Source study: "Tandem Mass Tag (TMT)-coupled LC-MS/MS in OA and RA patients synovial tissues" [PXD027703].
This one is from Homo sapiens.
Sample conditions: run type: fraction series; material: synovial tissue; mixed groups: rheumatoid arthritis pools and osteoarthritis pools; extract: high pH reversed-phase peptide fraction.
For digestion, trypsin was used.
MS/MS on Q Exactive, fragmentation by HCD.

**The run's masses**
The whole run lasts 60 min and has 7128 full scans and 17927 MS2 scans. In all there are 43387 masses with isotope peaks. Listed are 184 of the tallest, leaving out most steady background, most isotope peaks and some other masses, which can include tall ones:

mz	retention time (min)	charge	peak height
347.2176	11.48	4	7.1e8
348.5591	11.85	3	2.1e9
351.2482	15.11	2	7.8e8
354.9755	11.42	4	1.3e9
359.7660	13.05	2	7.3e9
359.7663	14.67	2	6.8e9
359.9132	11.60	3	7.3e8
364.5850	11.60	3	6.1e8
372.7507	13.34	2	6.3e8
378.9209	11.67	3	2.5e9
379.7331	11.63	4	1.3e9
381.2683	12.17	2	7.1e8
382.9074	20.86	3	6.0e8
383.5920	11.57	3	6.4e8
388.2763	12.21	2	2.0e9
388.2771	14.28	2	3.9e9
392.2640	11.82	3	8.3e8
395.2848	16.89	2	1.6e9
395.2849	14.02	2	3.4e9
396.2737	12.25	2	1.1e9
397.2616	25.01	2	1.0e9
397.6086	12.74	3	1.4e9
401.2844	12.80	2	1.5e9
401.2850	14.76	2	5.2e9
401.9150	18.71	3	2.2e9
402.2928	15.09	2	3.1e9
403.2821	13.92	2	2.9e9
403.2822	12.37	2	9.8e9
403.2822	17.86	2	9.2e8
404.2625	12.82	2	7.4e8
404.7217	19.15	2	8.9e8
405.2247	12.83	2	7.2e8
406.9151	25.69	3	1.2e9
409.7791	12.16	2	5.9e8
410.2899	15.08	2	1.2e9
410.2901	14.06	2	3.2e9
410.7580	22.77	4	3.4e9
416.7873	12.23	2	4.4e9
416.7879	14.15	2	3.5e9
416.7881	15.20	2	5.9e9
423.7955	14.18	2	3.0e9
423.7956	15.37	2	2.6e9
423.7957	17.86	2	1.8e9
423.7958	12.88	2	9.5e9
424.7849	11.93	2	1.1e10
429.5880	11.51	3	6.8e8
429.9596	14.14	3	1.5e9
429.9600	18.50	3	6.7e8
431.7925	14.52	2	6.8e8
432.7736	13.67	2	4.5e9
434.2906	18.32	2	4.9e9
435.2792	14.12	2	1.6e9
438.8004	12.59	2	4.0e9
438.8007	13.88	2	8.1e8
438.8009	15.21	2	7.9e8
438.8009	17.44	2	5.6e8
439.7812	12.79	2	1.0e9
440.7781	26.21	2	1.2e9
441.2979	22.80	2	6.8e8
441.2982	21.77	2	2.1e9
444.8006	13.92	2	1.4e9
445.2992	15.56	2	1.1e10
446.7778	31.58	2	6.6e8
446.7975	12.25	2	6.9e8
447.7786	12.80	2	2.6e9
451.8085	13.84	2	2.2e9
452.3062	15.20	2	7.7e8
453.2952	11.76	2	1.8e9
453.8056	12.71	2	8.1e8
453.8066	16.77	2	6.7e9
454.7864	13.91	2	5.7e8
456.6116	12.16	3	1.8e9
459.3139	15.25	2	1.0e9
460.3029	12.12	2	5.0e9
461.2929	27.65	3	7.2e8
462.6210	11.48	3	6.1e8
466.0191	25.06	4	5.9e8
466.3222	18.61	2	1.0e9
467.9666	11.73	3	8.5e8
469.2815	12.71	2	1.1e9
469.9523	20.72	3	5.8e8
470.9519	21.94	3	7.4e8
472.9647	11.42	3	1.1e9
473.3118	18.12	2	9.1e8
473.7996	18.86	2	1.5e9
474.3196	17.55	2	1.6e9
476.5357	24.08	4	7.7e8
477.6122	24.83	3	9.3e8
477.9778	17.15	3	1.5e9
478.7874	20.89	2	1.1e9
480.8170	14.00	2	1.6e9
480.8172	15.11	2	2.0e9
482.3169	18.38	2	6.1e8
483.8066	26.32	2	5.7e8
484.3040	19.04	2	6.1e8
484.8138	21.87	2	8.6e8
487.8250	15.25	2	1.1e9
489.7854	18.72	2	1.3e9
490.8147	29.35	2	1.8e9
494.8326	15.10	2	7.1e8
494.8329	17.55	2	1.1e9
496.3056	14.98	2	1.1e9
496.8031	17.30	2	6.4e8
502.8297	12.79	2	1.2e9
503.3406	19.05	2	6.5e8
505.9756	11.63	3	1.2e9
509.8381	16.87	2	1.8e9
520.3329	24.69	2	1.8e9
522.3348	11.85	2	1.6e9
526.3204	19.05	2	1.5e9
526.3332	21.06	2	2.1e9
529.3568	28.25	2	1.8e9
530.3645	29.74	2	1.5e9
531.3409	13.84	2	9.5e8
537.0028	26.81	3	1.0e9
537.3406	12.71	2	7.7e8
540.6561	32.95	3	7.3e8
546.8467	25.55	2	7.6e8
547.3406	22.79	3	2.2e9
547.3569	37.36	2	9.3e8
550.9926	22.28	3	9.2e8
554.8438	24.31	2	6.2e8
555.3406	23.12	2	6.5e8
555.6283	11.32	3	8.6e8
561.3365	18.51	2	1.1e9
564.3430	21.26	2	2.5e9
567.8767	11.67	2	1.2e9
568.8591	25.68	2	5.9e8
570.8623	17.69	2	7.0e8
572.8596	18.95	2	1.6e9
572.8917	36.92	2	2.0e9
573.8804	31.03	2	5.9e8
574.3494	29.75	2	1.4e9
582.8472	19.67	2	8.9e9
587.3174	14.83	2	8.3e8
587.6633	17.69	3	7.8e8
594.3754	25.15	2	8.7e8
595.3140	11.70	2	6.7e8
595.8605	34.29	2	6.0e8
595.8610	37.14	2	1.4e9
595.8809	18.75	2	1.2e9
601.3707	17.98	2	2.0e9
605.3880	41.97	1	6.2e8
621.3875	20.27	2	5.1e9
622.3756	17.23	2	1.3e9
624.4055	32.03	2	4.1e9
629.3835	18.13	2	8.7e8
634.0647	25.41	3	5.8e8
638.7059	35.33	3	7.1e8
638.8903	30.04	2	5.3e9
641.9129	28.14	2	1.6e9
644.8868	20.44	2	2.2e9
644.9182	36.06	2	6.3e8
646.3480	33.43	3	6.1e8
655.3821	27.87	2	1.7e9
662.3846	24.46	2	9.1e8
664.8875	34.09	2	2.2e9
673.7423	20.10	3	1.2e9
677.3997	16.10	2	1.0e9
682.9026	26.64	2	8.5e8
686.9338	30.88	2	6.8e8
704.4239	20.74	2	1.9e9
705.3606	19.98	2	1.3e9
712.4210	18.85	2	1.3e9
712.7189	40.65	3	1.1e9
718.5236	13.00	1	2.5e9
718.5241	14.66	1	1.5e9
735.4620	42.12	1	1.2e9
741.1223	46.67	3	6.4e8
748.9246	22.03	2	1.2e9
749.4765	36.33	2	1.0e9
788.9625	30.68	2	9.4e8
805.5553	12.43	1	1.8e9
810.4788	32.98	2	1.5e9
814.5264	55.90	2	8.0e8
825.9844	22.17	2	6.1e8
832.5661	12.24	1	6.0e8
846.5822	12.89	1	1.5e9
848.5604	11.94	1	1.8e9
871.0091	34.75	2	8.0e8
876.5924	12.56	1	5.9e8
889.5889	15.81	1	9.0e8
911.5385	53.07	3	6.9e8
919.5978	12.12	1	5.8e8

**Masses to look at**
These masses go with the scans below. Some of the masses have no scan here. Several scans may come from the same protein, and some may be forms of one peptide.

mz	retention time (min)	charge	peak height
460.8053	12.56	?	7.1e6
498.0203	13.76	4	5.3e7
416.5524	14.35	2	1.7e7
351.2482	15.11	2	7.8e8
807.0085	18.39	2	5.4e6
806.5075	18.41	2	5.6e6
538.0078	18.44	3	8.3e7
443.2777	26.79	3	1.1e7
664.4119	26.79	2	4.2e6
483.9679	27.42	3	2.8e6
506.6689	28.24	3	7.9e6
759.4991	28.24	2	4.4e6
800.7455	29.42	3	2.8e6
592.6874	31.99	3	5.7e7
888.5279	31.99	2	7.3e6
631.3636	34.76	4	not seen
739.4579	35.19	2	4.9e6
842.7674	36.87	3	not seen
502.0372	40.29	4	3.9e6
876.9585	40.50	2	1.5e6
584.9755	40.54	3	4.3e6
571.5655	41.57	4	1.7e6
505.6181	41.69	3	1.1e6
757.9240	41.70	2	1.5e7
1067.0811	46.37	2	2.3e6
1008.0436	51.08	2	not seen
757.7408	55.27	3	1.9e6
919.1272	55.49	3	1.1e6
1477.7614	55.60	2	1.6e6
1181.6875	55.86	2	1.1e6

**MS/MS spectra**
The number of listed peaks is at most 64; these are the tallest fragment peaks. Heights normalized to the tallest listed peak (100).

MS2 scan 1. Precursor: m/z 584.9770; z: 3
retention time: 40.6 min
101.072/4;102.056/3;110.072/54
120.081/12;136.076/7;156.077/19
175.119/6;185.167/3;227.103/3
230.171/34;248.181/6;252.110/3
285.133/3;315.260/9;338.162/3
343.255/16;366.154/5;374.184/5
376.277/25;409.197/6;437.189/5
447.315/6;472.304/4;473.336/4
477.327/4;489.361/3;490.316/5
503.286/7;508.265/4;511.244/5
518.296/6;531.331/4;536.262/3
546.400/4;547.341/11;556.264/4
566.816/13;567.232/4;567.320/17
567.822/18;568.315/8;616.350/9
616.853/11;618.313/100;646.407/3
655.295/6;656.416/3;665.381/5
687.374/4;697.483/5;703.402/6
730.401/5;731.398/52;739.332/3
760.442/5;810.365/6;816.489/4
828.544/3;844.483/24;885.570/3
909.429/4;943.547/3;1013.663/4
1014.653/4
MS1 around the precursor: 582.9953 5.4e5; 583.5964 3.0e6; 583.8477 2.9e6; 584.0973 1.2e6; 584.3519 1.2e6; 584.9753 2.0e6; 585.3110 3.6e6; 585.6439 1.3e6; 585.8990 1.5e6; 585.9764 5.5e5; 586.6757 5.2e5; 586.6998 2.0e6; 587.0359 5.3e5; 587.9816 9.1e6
Peak identities:
156.077 → y1
374.184 → y3
511.244 → y4
739.332 → y6
810.365 → y7
909.429 → y8
343.255 → b1
503.286 → b2
618.313 → b3
731.398 → b4
844.483 → b5
943.547 → b6
315.260 → a1
703.402 → a4
816.489 → a5
252.110 → NH internal
285.133 → HF internal
366.154 → NNH internal
437.189 → ANNH internal
110.072 → immonium H
120.081 → immonium F
230.171 → whole tag
Top candidate: [+229.1629]-IC[+57.0215]DLLVANNHFAH (confidence 99%)

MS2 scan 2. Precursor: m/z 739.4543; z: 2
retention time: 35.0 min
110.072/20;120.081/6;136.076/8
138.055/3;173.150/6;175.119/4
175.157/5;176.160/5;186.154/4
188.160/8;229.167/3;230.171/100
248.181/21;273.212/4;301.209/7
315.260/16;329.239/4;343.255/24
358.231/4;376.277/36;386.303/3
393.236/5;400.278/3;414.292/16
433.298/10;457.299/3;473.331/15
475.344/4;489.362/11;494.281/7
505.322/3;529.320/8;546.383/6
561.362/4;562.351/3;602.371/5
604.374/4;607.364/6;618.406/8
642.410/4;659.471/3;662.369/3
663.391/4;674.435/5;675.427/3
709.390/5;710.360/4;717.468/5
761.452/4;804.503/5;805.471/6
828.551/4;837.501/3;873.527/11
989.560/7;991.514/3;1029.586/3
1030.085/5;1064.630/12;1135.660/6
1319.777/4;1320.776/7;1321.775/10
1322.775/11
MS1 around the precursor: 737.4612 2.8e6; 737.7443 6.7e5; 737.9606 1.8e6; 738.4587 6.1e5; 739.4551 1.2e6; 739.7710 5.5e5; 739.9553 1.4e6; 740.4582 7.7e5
Peak identities:
376.277 → y1
489.362 → y2
618.406 → y3
717.468 → y4
804.503 → y5
1064.630 → y7
1135.660 → y8
343.255 → b1
414.292 → b2
761.452 → b5
989.560 → b7
315.260 → a1
386.303 → a2
136.076 → immonium Y
230.171 → whole tag
Top candidate: [+229.1629]-IAPYSVEIK[+229.1629] (confidence 99%)

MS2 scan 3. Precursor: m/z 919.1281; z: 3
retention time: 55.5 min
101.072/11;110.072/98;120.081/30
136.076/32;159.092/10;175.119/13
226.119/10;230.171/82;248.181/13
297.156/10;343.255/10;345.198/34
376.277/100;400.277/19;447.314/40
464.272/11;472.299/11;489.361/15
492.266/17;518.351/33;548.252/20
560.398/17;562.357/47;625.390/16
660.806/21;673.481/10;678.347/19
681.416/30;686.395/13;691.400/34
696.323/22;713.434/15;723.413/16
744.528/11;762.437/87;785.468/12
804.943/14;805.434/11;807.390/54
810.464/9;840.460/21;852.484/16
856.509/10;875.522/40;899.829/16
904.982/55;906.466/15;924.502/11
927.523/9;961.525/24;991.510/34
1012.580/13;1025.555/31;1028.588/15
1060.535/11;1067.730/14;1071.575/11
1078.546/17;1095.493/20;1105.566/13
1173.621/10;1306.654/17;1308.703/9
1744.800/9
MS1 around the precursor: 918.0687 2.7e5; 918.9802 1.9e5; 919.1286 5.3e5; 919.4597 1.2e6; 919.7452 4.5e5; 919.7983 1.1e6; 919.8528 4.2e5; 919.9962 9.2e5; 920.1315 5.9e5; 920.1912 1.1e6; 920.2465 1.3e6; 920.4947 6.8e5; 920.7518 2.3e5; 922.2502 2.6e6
Peak identities:
376.277 → y1
562.357 → y2
691.400 → y3
762.437 → y4
875.522 → y5
1012.580 → y6
345.198 → b1
492.266 → b2
678.347 → b3
807.390 → b4
991.510 → b6
1078.546 → b7
1306.654 → b9
1060.535 → b7-H2O
1173.621 → b8-H2O
464.272 → a2
110.072 → immonium H
120.081 → immonium F
136.076 → immonium Y
159.092 → immonium W
230.171 → whole tag
Top candidate: [+229.1629]-DFWELASLDC[+57.0215]YNHLAEWK[+229.1629] (confidence 99%)

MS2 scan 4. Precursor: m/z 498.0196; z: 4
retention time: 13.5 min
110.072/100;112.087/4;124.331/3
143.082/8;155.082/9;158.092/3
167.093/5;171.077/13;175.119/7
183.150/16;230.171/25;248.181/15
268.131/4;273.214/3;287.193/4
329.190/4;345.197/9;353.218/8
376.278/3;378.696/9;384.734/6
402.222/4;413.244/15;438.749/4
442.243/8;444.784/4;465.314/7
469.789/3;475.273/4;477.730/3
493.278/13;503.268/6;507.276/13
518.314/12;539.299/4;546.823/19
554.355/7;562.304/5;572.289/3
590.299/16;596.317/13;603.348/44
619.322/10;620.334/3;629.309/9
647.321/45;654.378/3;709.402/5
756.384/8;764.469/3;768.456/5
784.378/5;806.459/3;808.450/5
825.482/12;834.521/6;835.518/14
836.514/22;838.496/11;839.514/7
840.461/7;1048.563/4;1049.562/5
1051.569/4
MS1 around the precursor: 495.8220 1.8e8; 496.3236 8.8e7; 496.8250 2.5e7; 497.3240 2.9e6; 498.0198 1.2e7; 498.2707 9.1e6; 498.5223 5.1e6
Peak identities: nothing assigned
Top candidate: no peptide assigned

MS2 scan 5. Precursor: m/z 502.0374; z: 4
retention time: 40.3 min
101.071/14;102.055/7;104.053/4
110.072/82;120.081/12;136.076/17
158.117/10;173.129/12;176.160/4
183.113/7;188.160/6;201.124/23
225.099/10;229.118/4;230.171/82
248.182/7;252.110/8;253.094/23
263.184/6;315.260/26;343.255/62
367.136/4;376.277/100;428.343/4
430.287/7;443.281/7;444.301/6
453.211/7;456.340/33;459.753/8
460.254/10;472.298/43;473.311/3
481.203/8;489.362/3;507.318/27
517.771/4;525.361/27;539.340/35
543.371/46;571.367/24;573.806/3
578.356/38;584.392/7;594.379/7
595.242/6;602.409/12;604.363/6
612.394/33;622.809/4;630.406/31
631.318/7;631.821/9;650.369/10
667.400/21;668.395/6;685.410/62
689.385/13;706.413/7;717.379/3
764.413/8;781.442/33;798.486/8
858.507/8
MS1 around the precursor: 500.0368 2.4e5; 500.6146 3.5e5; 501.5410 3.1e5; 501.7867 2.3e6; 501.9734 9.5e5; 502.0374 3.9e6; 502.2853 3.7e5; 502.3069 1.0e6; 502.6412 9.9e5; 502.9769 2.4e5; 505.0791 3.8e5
Peak identities:
376.277 → y1
539.340 → y2
667.400 → y3
781.442 → y4
459.753 → y5++
573.806 → y7++
631.318 → y8++
343.255 → b1
456.340 → b2
543.371 → b3
630.406 → b4
858.507 → b6
650.369 → y3-NH3
764.413 → y4-NH3
622.809 → y8-NH3++
525.361 → b3-H2O
612.394 → b4-H2O
315.260 → a1
428.343 → a2
602.409 → a4
173.129 → LS-CO internal
183.113 → LS-H2O internal
201.124 → LS internal
225.099 → DH-CO internal
229.118 → LD internal
252.110 → HN internal
253.094 → DH internal
367.136 → DHN internal
481.203 → DIDH internal
101.071 → immonium Q
110.072 → immonium H
136.076 → immonium Y
230.171 → whole tag
460.254 → y5++ isotope
631.821 → y8++ isotope
Top candidate: [+229.1629]-LLSSLDIDHNQYK[+229.1629] selected as M+1 (confidence 99%)

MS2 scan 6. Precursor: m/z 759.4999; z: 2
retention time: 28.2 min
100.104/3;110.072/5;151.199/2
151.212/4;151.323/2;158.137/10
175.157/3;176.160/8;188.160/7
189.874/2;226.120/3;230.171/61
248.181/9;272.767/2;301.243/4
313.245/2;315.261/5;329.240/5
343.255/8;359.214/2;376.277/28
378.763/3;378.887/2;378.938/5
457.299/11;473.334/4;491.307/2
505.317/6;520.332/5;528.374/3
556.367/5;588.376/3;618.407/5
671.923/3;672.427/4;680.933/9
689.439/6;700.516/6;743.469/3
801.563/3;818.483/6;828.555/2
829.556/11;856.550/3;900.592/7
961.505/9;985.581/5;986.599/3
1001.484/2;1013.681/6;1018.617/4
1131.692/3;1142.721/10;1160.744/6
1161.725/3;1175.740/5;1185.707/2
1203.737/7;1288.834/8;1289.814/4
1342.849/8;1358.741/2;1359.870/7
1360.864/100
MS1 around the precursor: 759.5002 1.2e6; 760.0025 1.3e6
Peak identities:
376.277 → y1
505.317 → y2
618.407 → y3
689.439 → y4
818.483 → y5
1175.740 → y6
588.376 → y6++
343.255 → b1
700.516 → b2
829.556 → b3
900.592 → b4
1013.681 → b5
1142.721 → b6
315.261 → a1
801.563 → a3
230.171 → whole tag
Top candidate: [+229.1629]-LK[+229.1629]EALEK[+229.1629] (confidence 95%)

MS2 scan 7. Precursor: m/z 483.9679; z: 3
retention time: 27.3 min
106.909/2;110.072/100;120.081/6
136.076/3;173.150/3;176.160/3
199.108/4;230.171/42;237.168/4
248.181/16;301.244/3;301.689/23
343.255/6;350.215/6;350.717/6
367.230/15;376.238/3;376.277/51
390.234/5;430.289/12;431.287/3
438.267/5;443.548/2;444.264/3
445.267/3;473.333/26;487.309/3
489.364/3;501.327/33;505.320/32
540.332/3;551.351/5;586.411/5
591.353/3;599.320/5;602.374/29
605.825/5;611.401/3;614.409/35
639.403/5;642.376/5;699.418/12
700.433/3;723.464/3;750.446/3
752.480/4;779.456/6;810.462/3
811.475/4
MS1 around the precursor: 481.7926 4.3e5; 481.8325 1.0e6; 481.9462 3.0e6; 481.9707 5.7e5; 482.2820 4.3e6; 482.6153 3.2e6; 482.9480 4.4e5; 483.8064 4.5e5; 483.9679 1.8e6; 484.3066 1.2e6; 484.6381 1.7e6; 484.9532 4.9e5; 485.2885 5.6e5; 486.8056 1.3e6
Peak identities:
376.277 → y1
505.320 → y2
602.374 → y3
301.689 → y3++
699.418 → y4
350.215 → y4++
343.255 → b1
430.289 → b2
501.327 → b3
614.409 → b4
376.238 → b5++
487.309 → y2-H2O
367.230 → b5-H2O++
473.333 → a3
586.411 → a4
110.072 → immonium H
230.171 → whole tag
Top candidate: [+229.1629]-LSALHPPEK[+229.1629] (confidence 99%)

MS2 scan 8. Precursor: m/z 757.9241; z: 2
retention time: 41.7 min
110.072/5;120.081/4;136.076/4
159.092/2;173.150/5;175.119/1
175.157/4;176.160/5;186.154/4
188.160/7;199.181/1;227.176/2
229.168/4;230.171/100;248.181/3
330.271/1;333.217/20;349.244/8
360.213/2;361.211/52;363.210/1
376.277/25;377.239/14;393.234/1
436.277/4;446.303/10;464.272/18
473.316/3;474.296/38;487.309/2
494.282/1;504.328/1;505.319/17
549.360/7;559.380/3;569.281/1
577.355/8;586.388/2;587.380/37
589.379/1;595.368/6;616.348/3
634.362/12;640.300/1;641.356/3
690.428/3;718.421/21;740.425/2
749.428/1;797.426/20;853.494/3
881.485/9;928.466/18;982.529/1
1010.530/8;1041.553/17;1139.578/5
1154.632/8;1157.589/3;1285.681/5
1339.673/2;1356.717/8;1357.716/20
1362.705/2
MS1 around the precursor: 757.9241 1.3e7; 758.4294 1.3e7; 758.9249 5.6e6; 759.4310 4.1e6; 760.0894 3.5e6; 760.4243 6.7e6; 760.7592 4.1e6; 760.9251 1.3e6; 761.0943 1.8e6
Peak identities:
376.277 → y1
505.319 → y2
634.362 → y3
797.426 → y4
928.466 → y5
1041.553 → y6
1154.632 → y7
361.211 → b1
474.296 → b2
587.380 → b3
718.421 → b4
881.485 → b5
1010.530 → b6
1139.578 → b7
487.309 → y2-H2O
616.348 → y3-H2O
333.217 → a1
446.303 → a2
559.380 → a3
690.428 → a4
853.494 → a5
982.529 → a6
199.181 → IL-CO internal
227.176 → IL internal
136.076 → immonium Y
230.171 → whole tag
Top candidate: [+229.1629]-MILMYEEK[+229.1629] (confidence 99%)

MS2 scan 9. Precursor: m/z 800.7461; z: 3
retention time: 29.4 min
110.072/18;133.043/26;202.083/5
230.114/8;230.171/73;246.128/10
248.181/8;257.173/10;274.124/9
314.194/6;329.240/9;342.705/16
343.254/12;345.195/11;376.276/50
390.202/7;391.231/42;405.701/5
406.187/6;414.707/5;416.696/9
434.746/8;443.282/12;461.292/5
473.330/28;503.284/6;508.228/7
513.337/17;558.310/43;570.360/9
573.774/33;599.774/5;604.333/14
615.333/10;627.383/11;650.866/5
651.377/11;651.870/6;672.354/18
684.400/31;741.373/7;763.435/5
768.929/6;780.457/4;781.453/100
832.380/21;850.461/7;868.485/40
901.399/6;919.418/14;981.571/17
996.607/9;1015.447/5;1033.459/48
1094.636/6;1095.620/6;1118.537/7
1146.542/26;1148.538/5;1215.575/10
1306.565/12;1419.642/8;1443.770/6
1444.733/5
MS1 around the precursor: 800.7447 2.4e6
Peak identities:
376.276 → y1
513.337 → y2
257.173 → y2++
570.360 → y3
627.383 → y4
314.194 → y4++
684.400 → y5
342.705 → y5++
781.453 → y6
391.231 → y6++
868.485 → y7
434.746 → y7++
981.571 → y8
329.240 → b1
443.282 → b2
558.310 → b3
615.333 → b4
672.354 → b5
832.380 → b6
919.418 → b7
1033.459 → b8
1146.542 → b9
1306.565 → b10
1419.642 → b11
901.399 → b7-H2O
1015.447 → b8-H2O
202.083 → SN internal
246.128 → LC[+57.0215]-CO internal
274.124 → LC[+57.0215] internal
406.187 → PGGGH internal
110.072 → immonium H
133.043 → immonium C(cam)
230.171 → whole tag
Top candidate: [+229.1629]-VNN[+0.9840]GGC[+57.0215]SNLC[+57.0215]LLSPGGGHK[+229.1629] (confidence 98%)

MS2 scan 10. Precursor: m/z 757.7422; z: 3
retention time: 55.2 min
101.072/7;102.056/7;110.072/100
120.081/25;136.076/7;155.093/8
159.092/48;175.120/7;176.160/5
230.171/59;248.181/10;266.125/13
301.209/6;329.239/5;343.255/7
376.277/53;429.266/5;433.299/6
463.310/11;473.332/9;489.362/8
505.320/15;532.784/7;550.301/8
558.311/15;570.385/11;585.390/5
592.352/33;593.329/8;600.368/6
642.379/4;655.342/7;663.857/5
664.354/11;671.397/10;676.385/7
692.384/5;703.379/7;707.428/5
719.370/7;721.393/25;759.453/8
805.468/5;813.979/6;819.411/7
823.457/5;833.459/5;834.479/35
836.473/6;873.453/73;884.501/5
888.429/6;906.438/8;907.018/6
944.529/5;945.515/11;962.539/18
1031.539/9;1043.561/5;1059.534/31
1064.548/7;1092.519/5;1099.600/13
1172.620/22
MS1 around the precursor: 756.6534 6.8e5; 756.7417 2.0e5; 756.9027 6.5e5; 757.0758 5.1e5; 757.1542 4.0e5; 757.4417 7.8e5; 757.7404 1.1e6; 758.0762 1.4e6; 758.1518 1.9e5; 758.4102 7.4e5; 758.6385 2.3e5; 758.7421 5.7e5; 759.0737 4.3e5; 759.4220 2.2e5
Peak identities:
376.277 → y1
505.320 → y2
592.352 → y3
721.393 → y4
834.479 → y5
962.539 → y6
1099.600 → y7
550.301 → y7++
301.209 → b1
429.266 → b2
558.311 → b3
671.397 → b4
873.453 → b6
1059.534 → b7
1172.620 → b8
655.342 → b9++
719.370 → b10++
703.379 → y4-H2O
944.529 → y6-H2O
945.515 → y6-NH3
1031.539 → a7
266.125 → HQ internal
101.072 → immonium Q
102.056 → immonium E
110.072 → immonium H
159.092 → immonium W
230.171 → whole tag
Top candidate: [+229.1629]-AQELSDWIHQLESEK[+229.1629] (confidence 99%)

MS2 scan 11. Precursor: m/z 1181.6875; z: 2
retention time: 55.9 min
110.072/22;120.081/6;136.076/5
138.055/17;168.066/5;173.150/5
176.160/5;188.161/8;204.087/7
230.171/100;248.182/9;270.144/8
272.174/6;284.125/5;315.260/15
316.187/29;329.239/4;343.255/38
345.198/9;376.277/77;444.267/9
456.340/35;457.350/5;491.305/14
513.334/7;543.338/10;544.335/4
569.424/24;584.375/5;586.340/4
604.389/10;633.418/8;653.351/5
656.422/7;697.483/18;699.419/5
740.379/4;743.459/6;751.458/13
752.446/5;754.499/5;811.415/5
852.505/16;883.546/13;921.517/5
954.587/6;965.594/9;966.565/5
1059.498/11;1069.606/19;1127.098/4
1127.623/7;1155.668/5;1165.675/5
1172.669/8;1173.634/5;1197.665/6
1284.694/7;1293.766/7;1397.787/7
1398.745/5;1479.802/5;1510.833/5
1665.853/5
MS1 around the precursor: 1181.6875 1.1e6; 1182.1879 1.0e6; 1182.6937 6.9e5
Peak identities:
376.277 → y1
491.305 → y2
604.389 → y3
751.458 → y4
852.505 → y5
965.594 → y6
1293.766 → y9
343.255 → b1
456.340 → b2
569.424 → b3
697.483 → b4
754.499 → b5
883.546 → b6
954.587 → b7
1069.606 → b8
1197.665 → b9
1284.694 → b10
1397.787 → b11
315.260 → a1
120.081 → immonium F
230.171 → whole tag
Top candidate: [+229.1629]-LLLQGEADQSLLTFIDK[+229.1629] (confidence 99%)

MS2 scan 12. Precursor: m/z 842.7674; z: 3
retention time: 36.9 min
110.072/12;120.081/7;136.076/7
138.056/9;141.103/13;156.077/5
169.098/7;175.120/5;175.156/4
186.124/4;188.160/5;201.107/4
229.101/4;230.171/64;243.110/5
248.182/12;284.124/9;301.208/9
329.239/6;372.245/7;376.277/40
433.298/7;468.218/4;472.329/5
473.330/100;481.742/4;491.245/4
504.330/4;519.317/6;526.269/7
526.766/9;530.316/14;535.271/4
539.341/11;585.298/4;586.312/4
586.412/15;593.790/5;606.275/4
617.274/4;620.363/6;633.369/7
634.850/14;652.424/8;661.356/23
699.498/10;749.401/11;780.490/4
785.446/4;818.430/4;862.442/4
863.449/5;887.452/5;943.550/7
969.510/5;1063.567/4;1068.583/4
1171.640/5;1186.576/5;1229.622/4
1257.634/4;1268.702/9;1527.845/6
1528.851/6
Peak identities:
376.277 → y1
539.341 → y2
652.424 → y3
780.490 → y4
943.550 → y5
1171.640 → y7
1268.702 → y8
634.850 → y8++
301.208 → b1
530.316 → b3
661.356 → b4
887.452 → b6
1186.576 → b10
243.110 → GGQ internal
284.124 → PEG internal
617.274 → PPMYQ internal
136.076 → immonium Y
230.171 → whole tag
Top candidate: [+229.1629]-ATQMPEGGQGAPPMYQLYK[+229.1629] selected as M+1 (confidence 90%)

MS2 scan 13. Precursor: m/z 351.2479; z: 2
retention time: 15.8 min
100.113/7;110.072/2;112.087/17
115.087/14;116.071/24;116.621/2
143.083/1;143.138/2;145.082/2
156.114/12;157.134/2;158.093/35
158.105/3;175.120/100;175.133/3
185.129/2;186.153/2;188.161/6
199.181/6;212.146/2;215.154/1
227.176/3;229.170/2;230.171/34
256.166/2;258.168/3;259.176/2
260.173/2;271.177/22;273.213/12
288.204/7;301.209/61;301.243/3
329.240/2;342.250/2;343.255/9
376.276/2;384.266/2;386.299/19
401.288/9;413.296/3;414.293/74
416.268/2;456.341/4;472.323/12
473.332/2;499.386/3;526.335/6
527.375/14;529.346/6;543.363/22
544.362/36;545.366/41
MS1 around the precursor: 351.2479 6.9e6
Peak identities: nothing assigned
Top candidate: no confident match

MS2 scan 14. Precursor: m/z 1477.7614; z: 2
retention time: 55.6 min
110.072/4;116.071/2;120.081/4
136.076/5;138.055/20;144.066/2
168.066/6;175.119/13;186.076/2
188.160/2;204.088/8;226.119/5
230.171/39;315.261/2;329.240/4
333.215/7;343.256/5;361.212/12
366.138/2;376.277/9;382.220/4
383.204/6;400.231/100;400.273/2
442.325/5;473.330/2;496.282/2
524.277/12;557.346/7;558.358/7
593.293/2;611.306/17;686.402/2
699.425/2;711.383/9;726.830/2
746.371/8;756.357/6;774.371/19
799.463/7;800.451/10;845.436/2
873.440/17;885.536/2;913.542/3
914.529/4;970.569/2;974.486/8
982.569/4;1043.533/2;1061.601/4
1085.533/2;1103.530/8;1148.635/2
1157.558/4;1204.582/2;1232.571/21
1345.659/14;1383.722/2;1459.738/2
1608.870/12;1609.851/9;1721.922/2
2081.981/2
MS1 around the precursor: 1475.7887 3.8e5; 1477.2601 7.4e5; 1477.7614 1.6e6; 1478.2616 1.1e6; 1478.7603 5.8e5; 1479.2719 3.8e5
Peak identities:
175.119 → y1
400.231 → y3
711.383 → y6
1043.533 → y9
1157.558 → y10
1383.722 → y12
1608.870 → y14
1721.922 → y15
361.212 → b1
524.277 → b2
611.306 → b3
774.371 → b4
873.440 → b5
974.486 → b6
1103.530 → b7
1232.571 → b8
1345.659 → b9
382.220 → y3-H2O
383.204 → y3-NH3
593.293 → b3-H2O
756.357 → b4-H2O
1085.533 → b7-H2O
333.215 → a1
496.282 → a2
746.371 → a4
1204.582 → a8
226.119 → PQ internal
120.081 → immonium F
136.076 → immonium Y
230.171 → whole tag
Top candidate: [+229.1629]-MYSYVTEELPQLINANFPVDPQR selected as M+1 (confidence 99%)

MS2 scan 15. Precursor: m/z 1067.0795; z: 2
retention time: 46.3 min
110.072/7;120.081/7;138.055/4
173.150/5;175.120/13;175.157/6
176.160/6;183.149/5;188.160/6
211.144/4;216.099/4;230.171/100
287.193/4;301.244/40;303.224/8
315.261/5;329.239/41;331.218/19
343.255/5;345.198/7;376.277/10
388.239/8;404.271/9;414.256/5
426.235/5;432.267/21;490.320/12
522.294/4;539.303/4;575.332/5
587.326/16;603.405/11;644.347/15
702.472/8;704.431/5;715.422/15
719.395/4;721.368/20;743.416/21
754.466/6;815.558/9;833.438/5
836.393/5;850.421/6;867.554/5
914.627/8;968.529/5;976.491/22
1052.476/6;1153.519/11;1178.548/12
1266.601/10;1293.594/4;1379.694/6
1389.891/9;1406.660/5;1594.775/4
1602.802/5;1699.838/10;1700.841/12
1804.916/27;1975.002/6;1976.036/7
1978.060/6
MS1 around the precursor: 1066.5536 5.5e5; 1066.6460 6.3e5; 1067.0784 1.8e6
Peak identities:
175.120 → y1
721.368 → y6
836.393 → y7
1052.476 → y9
1153.519 → y10
1266.601 → y11
1379.694 → y12
1594.775 → y14
1804.916 → y16
329.239 → b1
754.466 → b5
867.554 → b6
301.244 → a1
426.235 → PLSQ internal
230.171 → whole tag
Top candidate: [+229.1629]-VPLSQLLTSEDMTVSQR (confidence 99%)
Another precursor seems to contribute: [+229.1629]-TTPPVLDSDGSFFLYSR, 2+, precursor 1066.05. Ions: b2 432.267, y8 976.491, y10 1178.548, y12 1406.660, y15 1699.838

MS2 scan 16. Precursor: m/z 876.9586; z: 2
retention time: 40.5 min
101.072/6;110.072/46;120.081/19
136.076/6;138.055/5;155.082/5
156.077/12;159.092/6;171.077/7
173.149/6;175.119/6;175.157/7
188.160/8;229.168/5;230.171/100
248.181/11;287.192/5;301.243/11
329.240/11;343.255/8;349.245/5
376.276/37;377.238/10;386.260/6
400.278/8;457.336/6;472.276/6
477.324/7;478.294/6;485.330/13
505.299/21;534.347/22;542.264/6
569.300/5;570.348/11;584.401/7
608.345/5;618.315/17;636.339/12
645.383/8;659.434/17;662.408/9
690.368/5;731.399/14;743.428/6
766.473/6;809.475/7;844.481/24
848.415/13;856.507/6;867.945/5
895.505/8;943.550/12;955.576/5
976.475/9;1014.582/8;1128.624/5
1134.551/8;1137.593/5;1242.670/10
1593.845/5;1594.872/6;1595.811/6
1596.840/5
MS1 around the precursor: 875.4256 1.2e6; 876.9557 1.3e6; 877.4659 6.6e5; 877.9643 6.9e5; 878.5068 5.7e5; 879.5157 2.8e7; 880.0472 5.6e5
The same neutral mass as scan 1, in a different charge state and at about the same time. Recurring here: scan 1's b1, b3, b4, b5, b6 and y1.
Peak identities:
156.077 → y1
343.255 → b1
618.315 → b3
731.399 → b4
844.481 → b5
943.550 → b6
1014.582 → b7
1128.624 → b8
1242.670 → b9
690.368 → b10++
867.945 → precursor-H2O++
110.072 → immonium H
120.081 → immonium F
230.171 → whole tag
Top candidate: [+229.1629]-IC[+57.0215]DLLVANNHFAH (confidence 99%)

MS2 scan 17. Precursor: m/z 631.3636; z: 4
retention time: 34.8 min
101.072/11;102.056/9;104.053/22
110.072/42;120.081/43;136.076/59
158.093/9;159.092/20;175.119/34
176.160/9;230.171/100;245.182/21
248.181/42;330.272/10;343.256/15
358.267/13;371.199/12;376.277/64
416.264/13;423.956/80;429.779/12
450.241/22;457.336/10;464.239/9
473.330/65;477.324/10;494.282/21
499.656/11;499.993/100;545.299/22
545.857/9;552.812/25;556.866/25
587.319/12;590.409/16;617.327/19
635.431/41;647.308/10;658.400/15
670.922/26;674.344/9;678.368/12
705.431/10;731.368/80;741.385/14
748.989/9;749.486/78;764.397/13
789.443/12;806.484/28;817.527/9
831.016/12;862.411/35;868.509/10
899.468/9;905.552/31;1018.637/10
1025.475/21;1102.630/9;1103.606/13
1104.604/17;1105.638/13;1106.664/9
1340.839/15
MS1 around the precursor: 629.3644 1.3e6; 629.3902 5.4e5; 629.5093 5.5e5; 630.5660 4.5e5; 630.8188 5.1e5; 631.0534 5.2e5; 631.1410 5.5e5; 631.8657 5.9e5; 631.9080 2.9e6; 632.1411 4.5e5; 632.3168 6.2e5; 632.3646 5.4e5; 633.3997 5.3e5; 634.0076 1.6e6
Peak identities:
175.119 → y1
416.264 → y3
674.344 → y5
731.368 → y6
862.411 → y7
1025.475 → y8
635.431 → b5++
423.956 → b5+++
749.486 → b7++
499.993 → b7+++
831.016 → b8++
158.093 → y1-NH3
101.072 → immonium Q
102.056 → immonium E
104.053 → immonium M
136.076 → immonium Y
230.171 → whole tag
Top candidate: [+229.1629]-K[+229.1629]K[+229.1629]PLDIDYMGEEQLR (confidence 99%)

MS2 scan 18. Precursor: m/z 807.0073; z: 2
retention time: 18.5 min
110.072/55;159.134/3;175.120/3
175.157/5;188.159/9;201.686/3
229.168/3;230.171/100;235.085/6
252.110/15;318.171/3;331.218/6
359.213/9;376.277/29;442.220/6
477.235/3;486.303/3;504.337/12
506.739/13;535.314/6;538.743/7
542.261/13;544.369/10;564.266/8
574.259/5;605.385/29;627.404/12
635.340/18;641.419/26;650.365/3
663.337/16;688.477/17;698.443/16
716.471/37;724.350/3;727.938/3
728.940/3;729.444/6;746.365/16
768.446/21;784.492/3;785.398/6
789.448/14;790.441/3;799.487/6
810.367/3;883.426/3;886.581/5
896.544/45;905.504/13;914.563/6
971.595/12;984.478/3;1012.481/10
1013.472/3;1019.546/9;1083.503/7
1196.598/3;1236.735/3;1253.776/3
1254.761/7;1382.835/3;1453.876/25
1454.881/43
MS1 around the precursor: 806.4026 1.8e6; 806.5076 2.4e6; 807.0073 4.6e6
Peak identities:
376.277 → y1
544.369 → y3
641.419 → y4
698.443 → y5
799.487 → y6
896.544 → y7
627.404 → y8++
359.213 → b1
716.471 → b2
914.563 → b4
971.595 → b5
486.303 → b5++
1236.735 → b8
331.218 → a1
688.477 → a2
886.581 → a4
230.171 → whole tag
Top candidate: [+229.1629]-EK[+229.1629]PTGPPAK[+229.1629] selected as M+1 (confidence 99%)

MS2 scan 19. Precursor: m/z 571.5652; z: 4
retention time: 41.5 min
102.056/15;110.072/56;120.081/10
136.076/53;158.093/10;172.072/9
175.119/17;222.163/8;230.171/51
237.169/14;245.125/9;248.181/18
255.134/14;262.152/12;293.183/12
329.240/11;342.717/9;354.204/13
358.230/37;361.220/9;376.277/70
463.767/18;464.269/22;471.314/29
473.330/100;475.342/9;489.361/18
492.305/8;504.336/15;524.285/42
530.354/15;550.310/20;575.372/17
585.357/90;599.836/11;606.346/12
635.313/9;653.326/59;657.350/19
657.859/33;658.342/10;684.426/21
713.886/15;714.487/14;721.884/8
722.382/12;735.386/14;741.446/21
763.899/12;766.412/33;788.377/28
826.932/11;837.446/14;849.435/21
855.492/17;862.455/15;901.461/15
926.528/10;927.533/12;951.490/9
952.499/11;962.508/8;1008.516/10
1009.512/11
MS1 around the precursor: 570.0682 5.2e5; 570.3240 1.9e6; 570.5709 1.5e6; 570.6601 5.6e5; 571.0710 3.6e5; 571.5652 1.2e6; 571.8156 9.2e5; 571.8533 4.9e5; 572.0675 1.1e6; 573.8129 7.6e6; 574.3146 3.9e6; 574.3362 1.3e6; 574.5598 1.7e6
Peak identities:
376.277 → y1
504.336 → y2
575.372 → y3
329.240 → b1
492.305 → b2
606.346 → b3
735.386 → b4
849.435 → b5
962.508 → b6
599.836 → b8++
721.884 → b10++
766.412 → y11-NH3++
102.056 → immonium E
110.072 → immonium H
136.076 → immonium Y
230.171 → whole tag
722.382 → b10++ isotope
Top candidate: [+229.1629]-VYNENLVHMIEHAQK[+229.1629] (confidence 99%)

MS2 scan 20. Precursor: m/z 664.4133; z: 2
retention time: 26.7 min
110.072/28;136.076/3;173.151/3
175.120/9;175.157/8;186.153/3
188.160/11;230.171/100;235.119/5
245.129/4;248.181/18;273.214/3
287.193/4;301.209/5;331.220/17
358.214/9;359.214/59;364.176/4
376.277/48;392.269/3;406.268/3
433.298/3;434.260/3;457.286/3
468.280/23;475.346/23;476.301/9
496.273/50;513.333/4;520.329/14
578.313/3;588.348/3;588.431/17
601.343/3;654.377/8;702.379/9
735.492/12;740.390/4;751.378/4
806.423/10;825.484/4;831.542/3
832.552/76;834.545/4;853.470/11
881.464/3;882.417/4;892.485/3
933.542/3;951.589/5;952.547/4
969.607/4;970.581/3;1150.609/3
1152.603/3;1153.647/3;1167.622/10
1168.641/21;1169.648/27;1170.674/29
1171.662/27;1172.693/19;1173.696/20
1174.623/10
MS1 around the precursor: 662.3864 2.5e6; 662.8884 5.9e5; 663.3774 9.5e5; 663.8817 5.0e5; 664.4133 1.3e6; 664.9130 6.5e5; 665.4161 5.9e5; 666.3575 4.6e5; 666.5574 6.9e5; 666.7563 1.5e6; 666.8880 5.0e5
Peak identities:
376.277 → y1
475.346 → y2
588.431 → y3
735.492 → y4
832.552 → y5
969.607 → y6
359.214 → b1
496.273 → b2
740.390 → b4
853.470 → b5
952.547 → b6
331.220 → a1
468.280 → a2
825.484 → a5
235.119 → HP internal
245.129 → PF internal
358.214 → PFL internal
110.072 → immonium H
230.171 → whole tag
Top candidate: [+229.1629]-EHPFLVK[+229.1629] (confidence 99%)

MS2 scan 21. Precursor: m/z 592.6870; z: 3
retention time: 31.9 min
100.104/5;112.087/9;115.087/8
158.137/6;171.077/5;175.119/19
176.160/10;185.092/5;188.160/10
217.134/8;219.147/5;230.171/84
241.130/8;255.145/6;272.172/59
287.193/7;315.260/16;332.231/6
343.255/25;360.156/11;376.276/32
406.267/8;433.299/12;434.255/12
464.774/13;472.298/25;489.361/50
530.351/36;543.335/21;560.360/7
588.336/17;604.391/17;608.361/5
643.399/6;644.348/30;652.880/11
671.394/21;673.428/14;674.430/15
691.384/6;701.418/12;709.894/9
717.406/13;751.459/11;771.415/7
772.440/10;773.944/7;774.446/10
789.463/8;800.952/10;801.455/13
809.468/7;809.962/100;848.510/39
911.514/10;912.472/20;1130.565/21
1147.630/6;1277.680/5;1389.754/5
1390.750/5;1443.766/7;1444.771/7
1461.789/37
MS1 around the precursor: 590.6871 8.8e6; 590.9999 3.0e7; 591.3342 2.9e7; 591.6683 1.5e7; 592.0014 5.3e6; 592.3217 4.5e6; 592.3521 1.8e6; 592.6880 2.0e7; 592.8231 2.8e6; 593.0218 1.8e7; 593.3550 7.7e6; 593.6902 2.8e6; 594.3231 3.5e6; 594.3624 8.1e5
Peak identities:
376.276 → y1
489.361 → y2
604.391 → y3
751.459 → y4
848.510 → y5
652.880 → y9++
717.406 → y10++
343.255 → b1
472.298 → b2
543.335 → b3
671.394 → b4
772.440 → b5
464.774 → b6++
644.348 → b9++
608.361 → y8-H2O++
911.514 → b6-NH3
315.260 → a1
643.399 → a4
360.156 → PFD internal
112.087 → immonium R-NH3
230.171 → whole tag
Top candidate: [+229.1629]-LEAQTRPFDLK[+229.1629] (confidence 99%)

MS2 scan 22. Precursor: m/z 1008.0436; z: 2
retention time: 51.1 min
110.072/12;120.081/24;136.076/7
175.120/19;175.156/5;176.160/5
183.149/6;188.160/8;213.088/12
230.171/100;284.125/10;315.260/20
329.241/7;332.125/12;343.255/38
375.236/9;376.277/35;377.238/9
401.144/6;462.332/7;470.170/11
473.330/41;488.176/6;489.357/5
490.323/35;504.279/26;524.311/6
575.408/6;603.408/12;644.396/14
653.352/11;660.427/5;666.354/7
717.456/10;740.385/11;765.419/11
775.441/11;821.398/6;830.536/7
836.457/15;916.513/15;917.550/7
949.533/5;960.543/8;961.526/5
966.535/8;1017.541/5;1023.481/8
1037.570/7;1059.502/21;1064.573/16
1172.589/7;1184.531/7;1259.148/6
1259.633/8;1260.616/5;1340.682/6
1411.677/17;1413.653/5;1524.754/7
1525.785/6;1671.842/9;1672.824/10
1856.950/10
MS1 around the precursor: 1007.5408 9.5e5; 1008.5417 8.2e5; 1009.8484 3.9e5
Peak identities: nothing assigned
Top candidate: unidentified

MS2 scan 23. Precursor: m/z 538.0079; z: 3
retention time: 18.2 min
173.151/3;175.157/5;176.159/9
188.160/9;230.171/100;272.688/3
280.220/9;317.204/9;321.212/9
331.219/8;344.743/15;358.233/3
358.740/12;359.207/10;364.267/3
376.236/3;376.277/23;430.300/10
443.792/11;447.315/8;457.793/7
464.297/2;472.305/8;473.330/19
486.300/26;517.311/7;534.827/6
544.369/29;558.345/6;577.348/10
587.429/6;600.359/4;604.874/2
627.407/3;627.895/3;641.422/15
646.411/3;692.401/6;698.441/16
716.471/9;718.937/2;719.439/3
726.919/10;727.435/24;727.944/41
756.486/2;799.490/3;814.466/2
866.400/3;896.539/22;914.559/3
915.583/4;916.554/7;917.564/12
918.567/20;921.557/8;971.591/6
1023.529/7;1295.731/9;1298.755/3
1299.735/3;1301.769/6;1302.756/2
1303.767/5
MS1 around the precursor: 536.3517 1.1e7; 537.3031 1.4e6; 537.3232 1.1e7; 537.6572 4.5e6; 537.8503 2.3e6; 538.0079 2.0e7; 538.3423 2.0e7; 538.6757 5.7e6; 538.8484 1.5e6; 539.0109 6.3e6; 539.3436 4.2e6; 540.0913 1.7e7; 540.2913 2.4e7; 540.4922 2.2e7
Peak identities:
376.277 → y1
447.315 → y2
544.369 → y3
272.688 → y3++
641.422 → y4
321.212 → y4++
698.441 → y5
799.490 → y6
896.539 → y7
627.407 → y8++
359.207 → b1
716.471 → b2
358.740 → b2++
914.559 → b4
457.793 → b4++
971.591 → b5
486.300 → b5++
534.827 → b6++
331.219 → a1
230.171 → whole tag
Top candidate: [+229.1629]-EK[+229.1629]PTGPPAK[+229.1629] (confidence 99%)

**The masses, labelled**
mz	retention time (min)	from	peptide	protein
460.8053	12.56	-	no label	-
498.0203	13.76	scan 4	no label	-
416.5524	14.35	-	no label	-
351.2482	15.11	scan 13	no label	-
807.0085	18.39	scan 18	[+229.1629]-EK[+229.1629]PTGPPAK[+229.1629] selected as M+1	AIF1
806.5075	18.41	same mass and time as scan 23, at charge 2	[+229.1629]-EK[+229.1629]PTGPPAK[+229.1629]	AIF1
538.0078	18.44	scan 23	[+229.1629]-EK[+229.1629]PTGPPAK[+229.1629]	AIF1
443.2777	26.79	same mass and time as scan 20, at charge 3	[+229.1629]-EHPFLVK[+229.1629]	PRKDC
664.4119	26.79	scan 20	[+229.1629]-EHPFLVK[+229.1629]	PRKDC
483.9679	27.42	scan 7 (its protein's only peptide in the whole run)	[+229.1629]-LSALHPPEK[+229.1629]	SRPRA (rests on one peptide)
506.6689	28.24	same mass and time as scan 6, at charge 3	[+229.1629]-LK[+229.1629]EALEK[+229.1629]	MYH7 (or a close relative)
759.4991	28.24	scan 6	[+229.1629]-LK[+229.1629]EALEK[+229.1629]	MYH7 (or a close relative)
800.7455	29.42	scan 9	[+229.1629]-VNN[+0.9840]GGC[+57.0215]SNLC[+57.0215]LLSPGGGHK[+229.1629]	LRP1
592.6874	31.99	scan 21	[+229.1629]-LEAQTRPFDLK[+229.1629]	MYH7
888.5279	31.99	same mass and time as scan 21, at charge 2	[+229.1629]-LEAQTRPFDLK[+229.1629]	MYH7
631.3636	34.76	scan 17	[+229.1629]-K[+229.1629]K[+229.1629]PLDIDYMGEEQLR	TNNT1
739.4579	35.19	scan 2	[+229.1629]-IAPYSVEIK[+229.1629]	PRKDC
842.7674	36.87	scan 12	[+229.1629]-ATQMPEGGQGAPPMYQLYK[+229.1629] selected as M+1	PRKDC
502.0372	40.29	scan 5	[+229.1629]-LLSSLDIDHNQYK[+229.1629] selected as M+1	MYH7 (or a close relative)
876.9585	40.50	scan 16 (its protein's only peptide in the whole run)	[+229.1629]-IC[+57.0215]DLLVANNHFAH	ITIH1 (rests on one peptide)
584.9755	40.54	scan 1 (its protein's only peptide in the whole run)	[+229.1629]-IC[+57.0215]DLLVANNHFAH	ITIH1 (rests on one peptide)
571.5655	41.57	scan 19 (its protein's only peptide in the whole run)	[+229.1629]-VYNENLVHMIEHAQK[+229.1629]	BCAS2 (rests on one peptide)
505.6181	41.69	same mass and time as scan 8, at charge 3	[+229.1629]-MILMYEEK[+229.1629]	AIF1
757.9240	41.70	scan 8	[+229.1629]-MILMYEEK[+229.1629]	AIF1
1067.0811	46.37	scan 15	[+229.1629]-VPLSQLLTSEDMTVSQR	ESYT2
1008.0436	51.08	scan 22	no label	-
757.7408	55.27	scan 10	[+229.1629]-AQELSDWIHQLESEK[+229.1629]	TNNT1
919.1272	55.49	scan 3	[+229.1629]-DFWELASLDC[+57.0215]YNHLAEWK[+229.1629]	PRKDC
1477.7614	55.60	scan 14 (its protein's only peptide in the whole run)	[+229.1629]-MYSYVTEELPQLINANFPVDPQR selected as M+1	ESD (rests on one peptide)
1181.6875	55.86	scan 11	[+229.1629]-LLLQGEADQSLLTFIDK[+229.1629]	PRKDC

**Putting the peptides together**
- Scans 2, 3, 11, 12 and 20: 5 peptides of DNA-dependent protein kinase catalytic subunit (PRKDC, P78527). These scans cover residues 100-108, 945-963, 2992-3009, 3051-3067 and 3747-3753 of its 4128 residues.
- Scans 5, 6 and 21: 3 peptides of Myosin-7 (MYH7, P12883). These scans cover residues 24-34, 745-757 and 859-865 of its 1935 residues. 2 of the peptides could also come from a close relative.
- Scans 8, 18 and 23: 2 peptides of Allograft inflammatory factor 1 (AIF1, P55008). These scans cover residues 120-127 and 132-140 of its 147 residues.
- Scans 10 and 17: 2 peptides of Troponin T, slow skeletal muscle (TNNT1, P13805). These scans cover residues 190-204 and 223-237 of its 278 residues.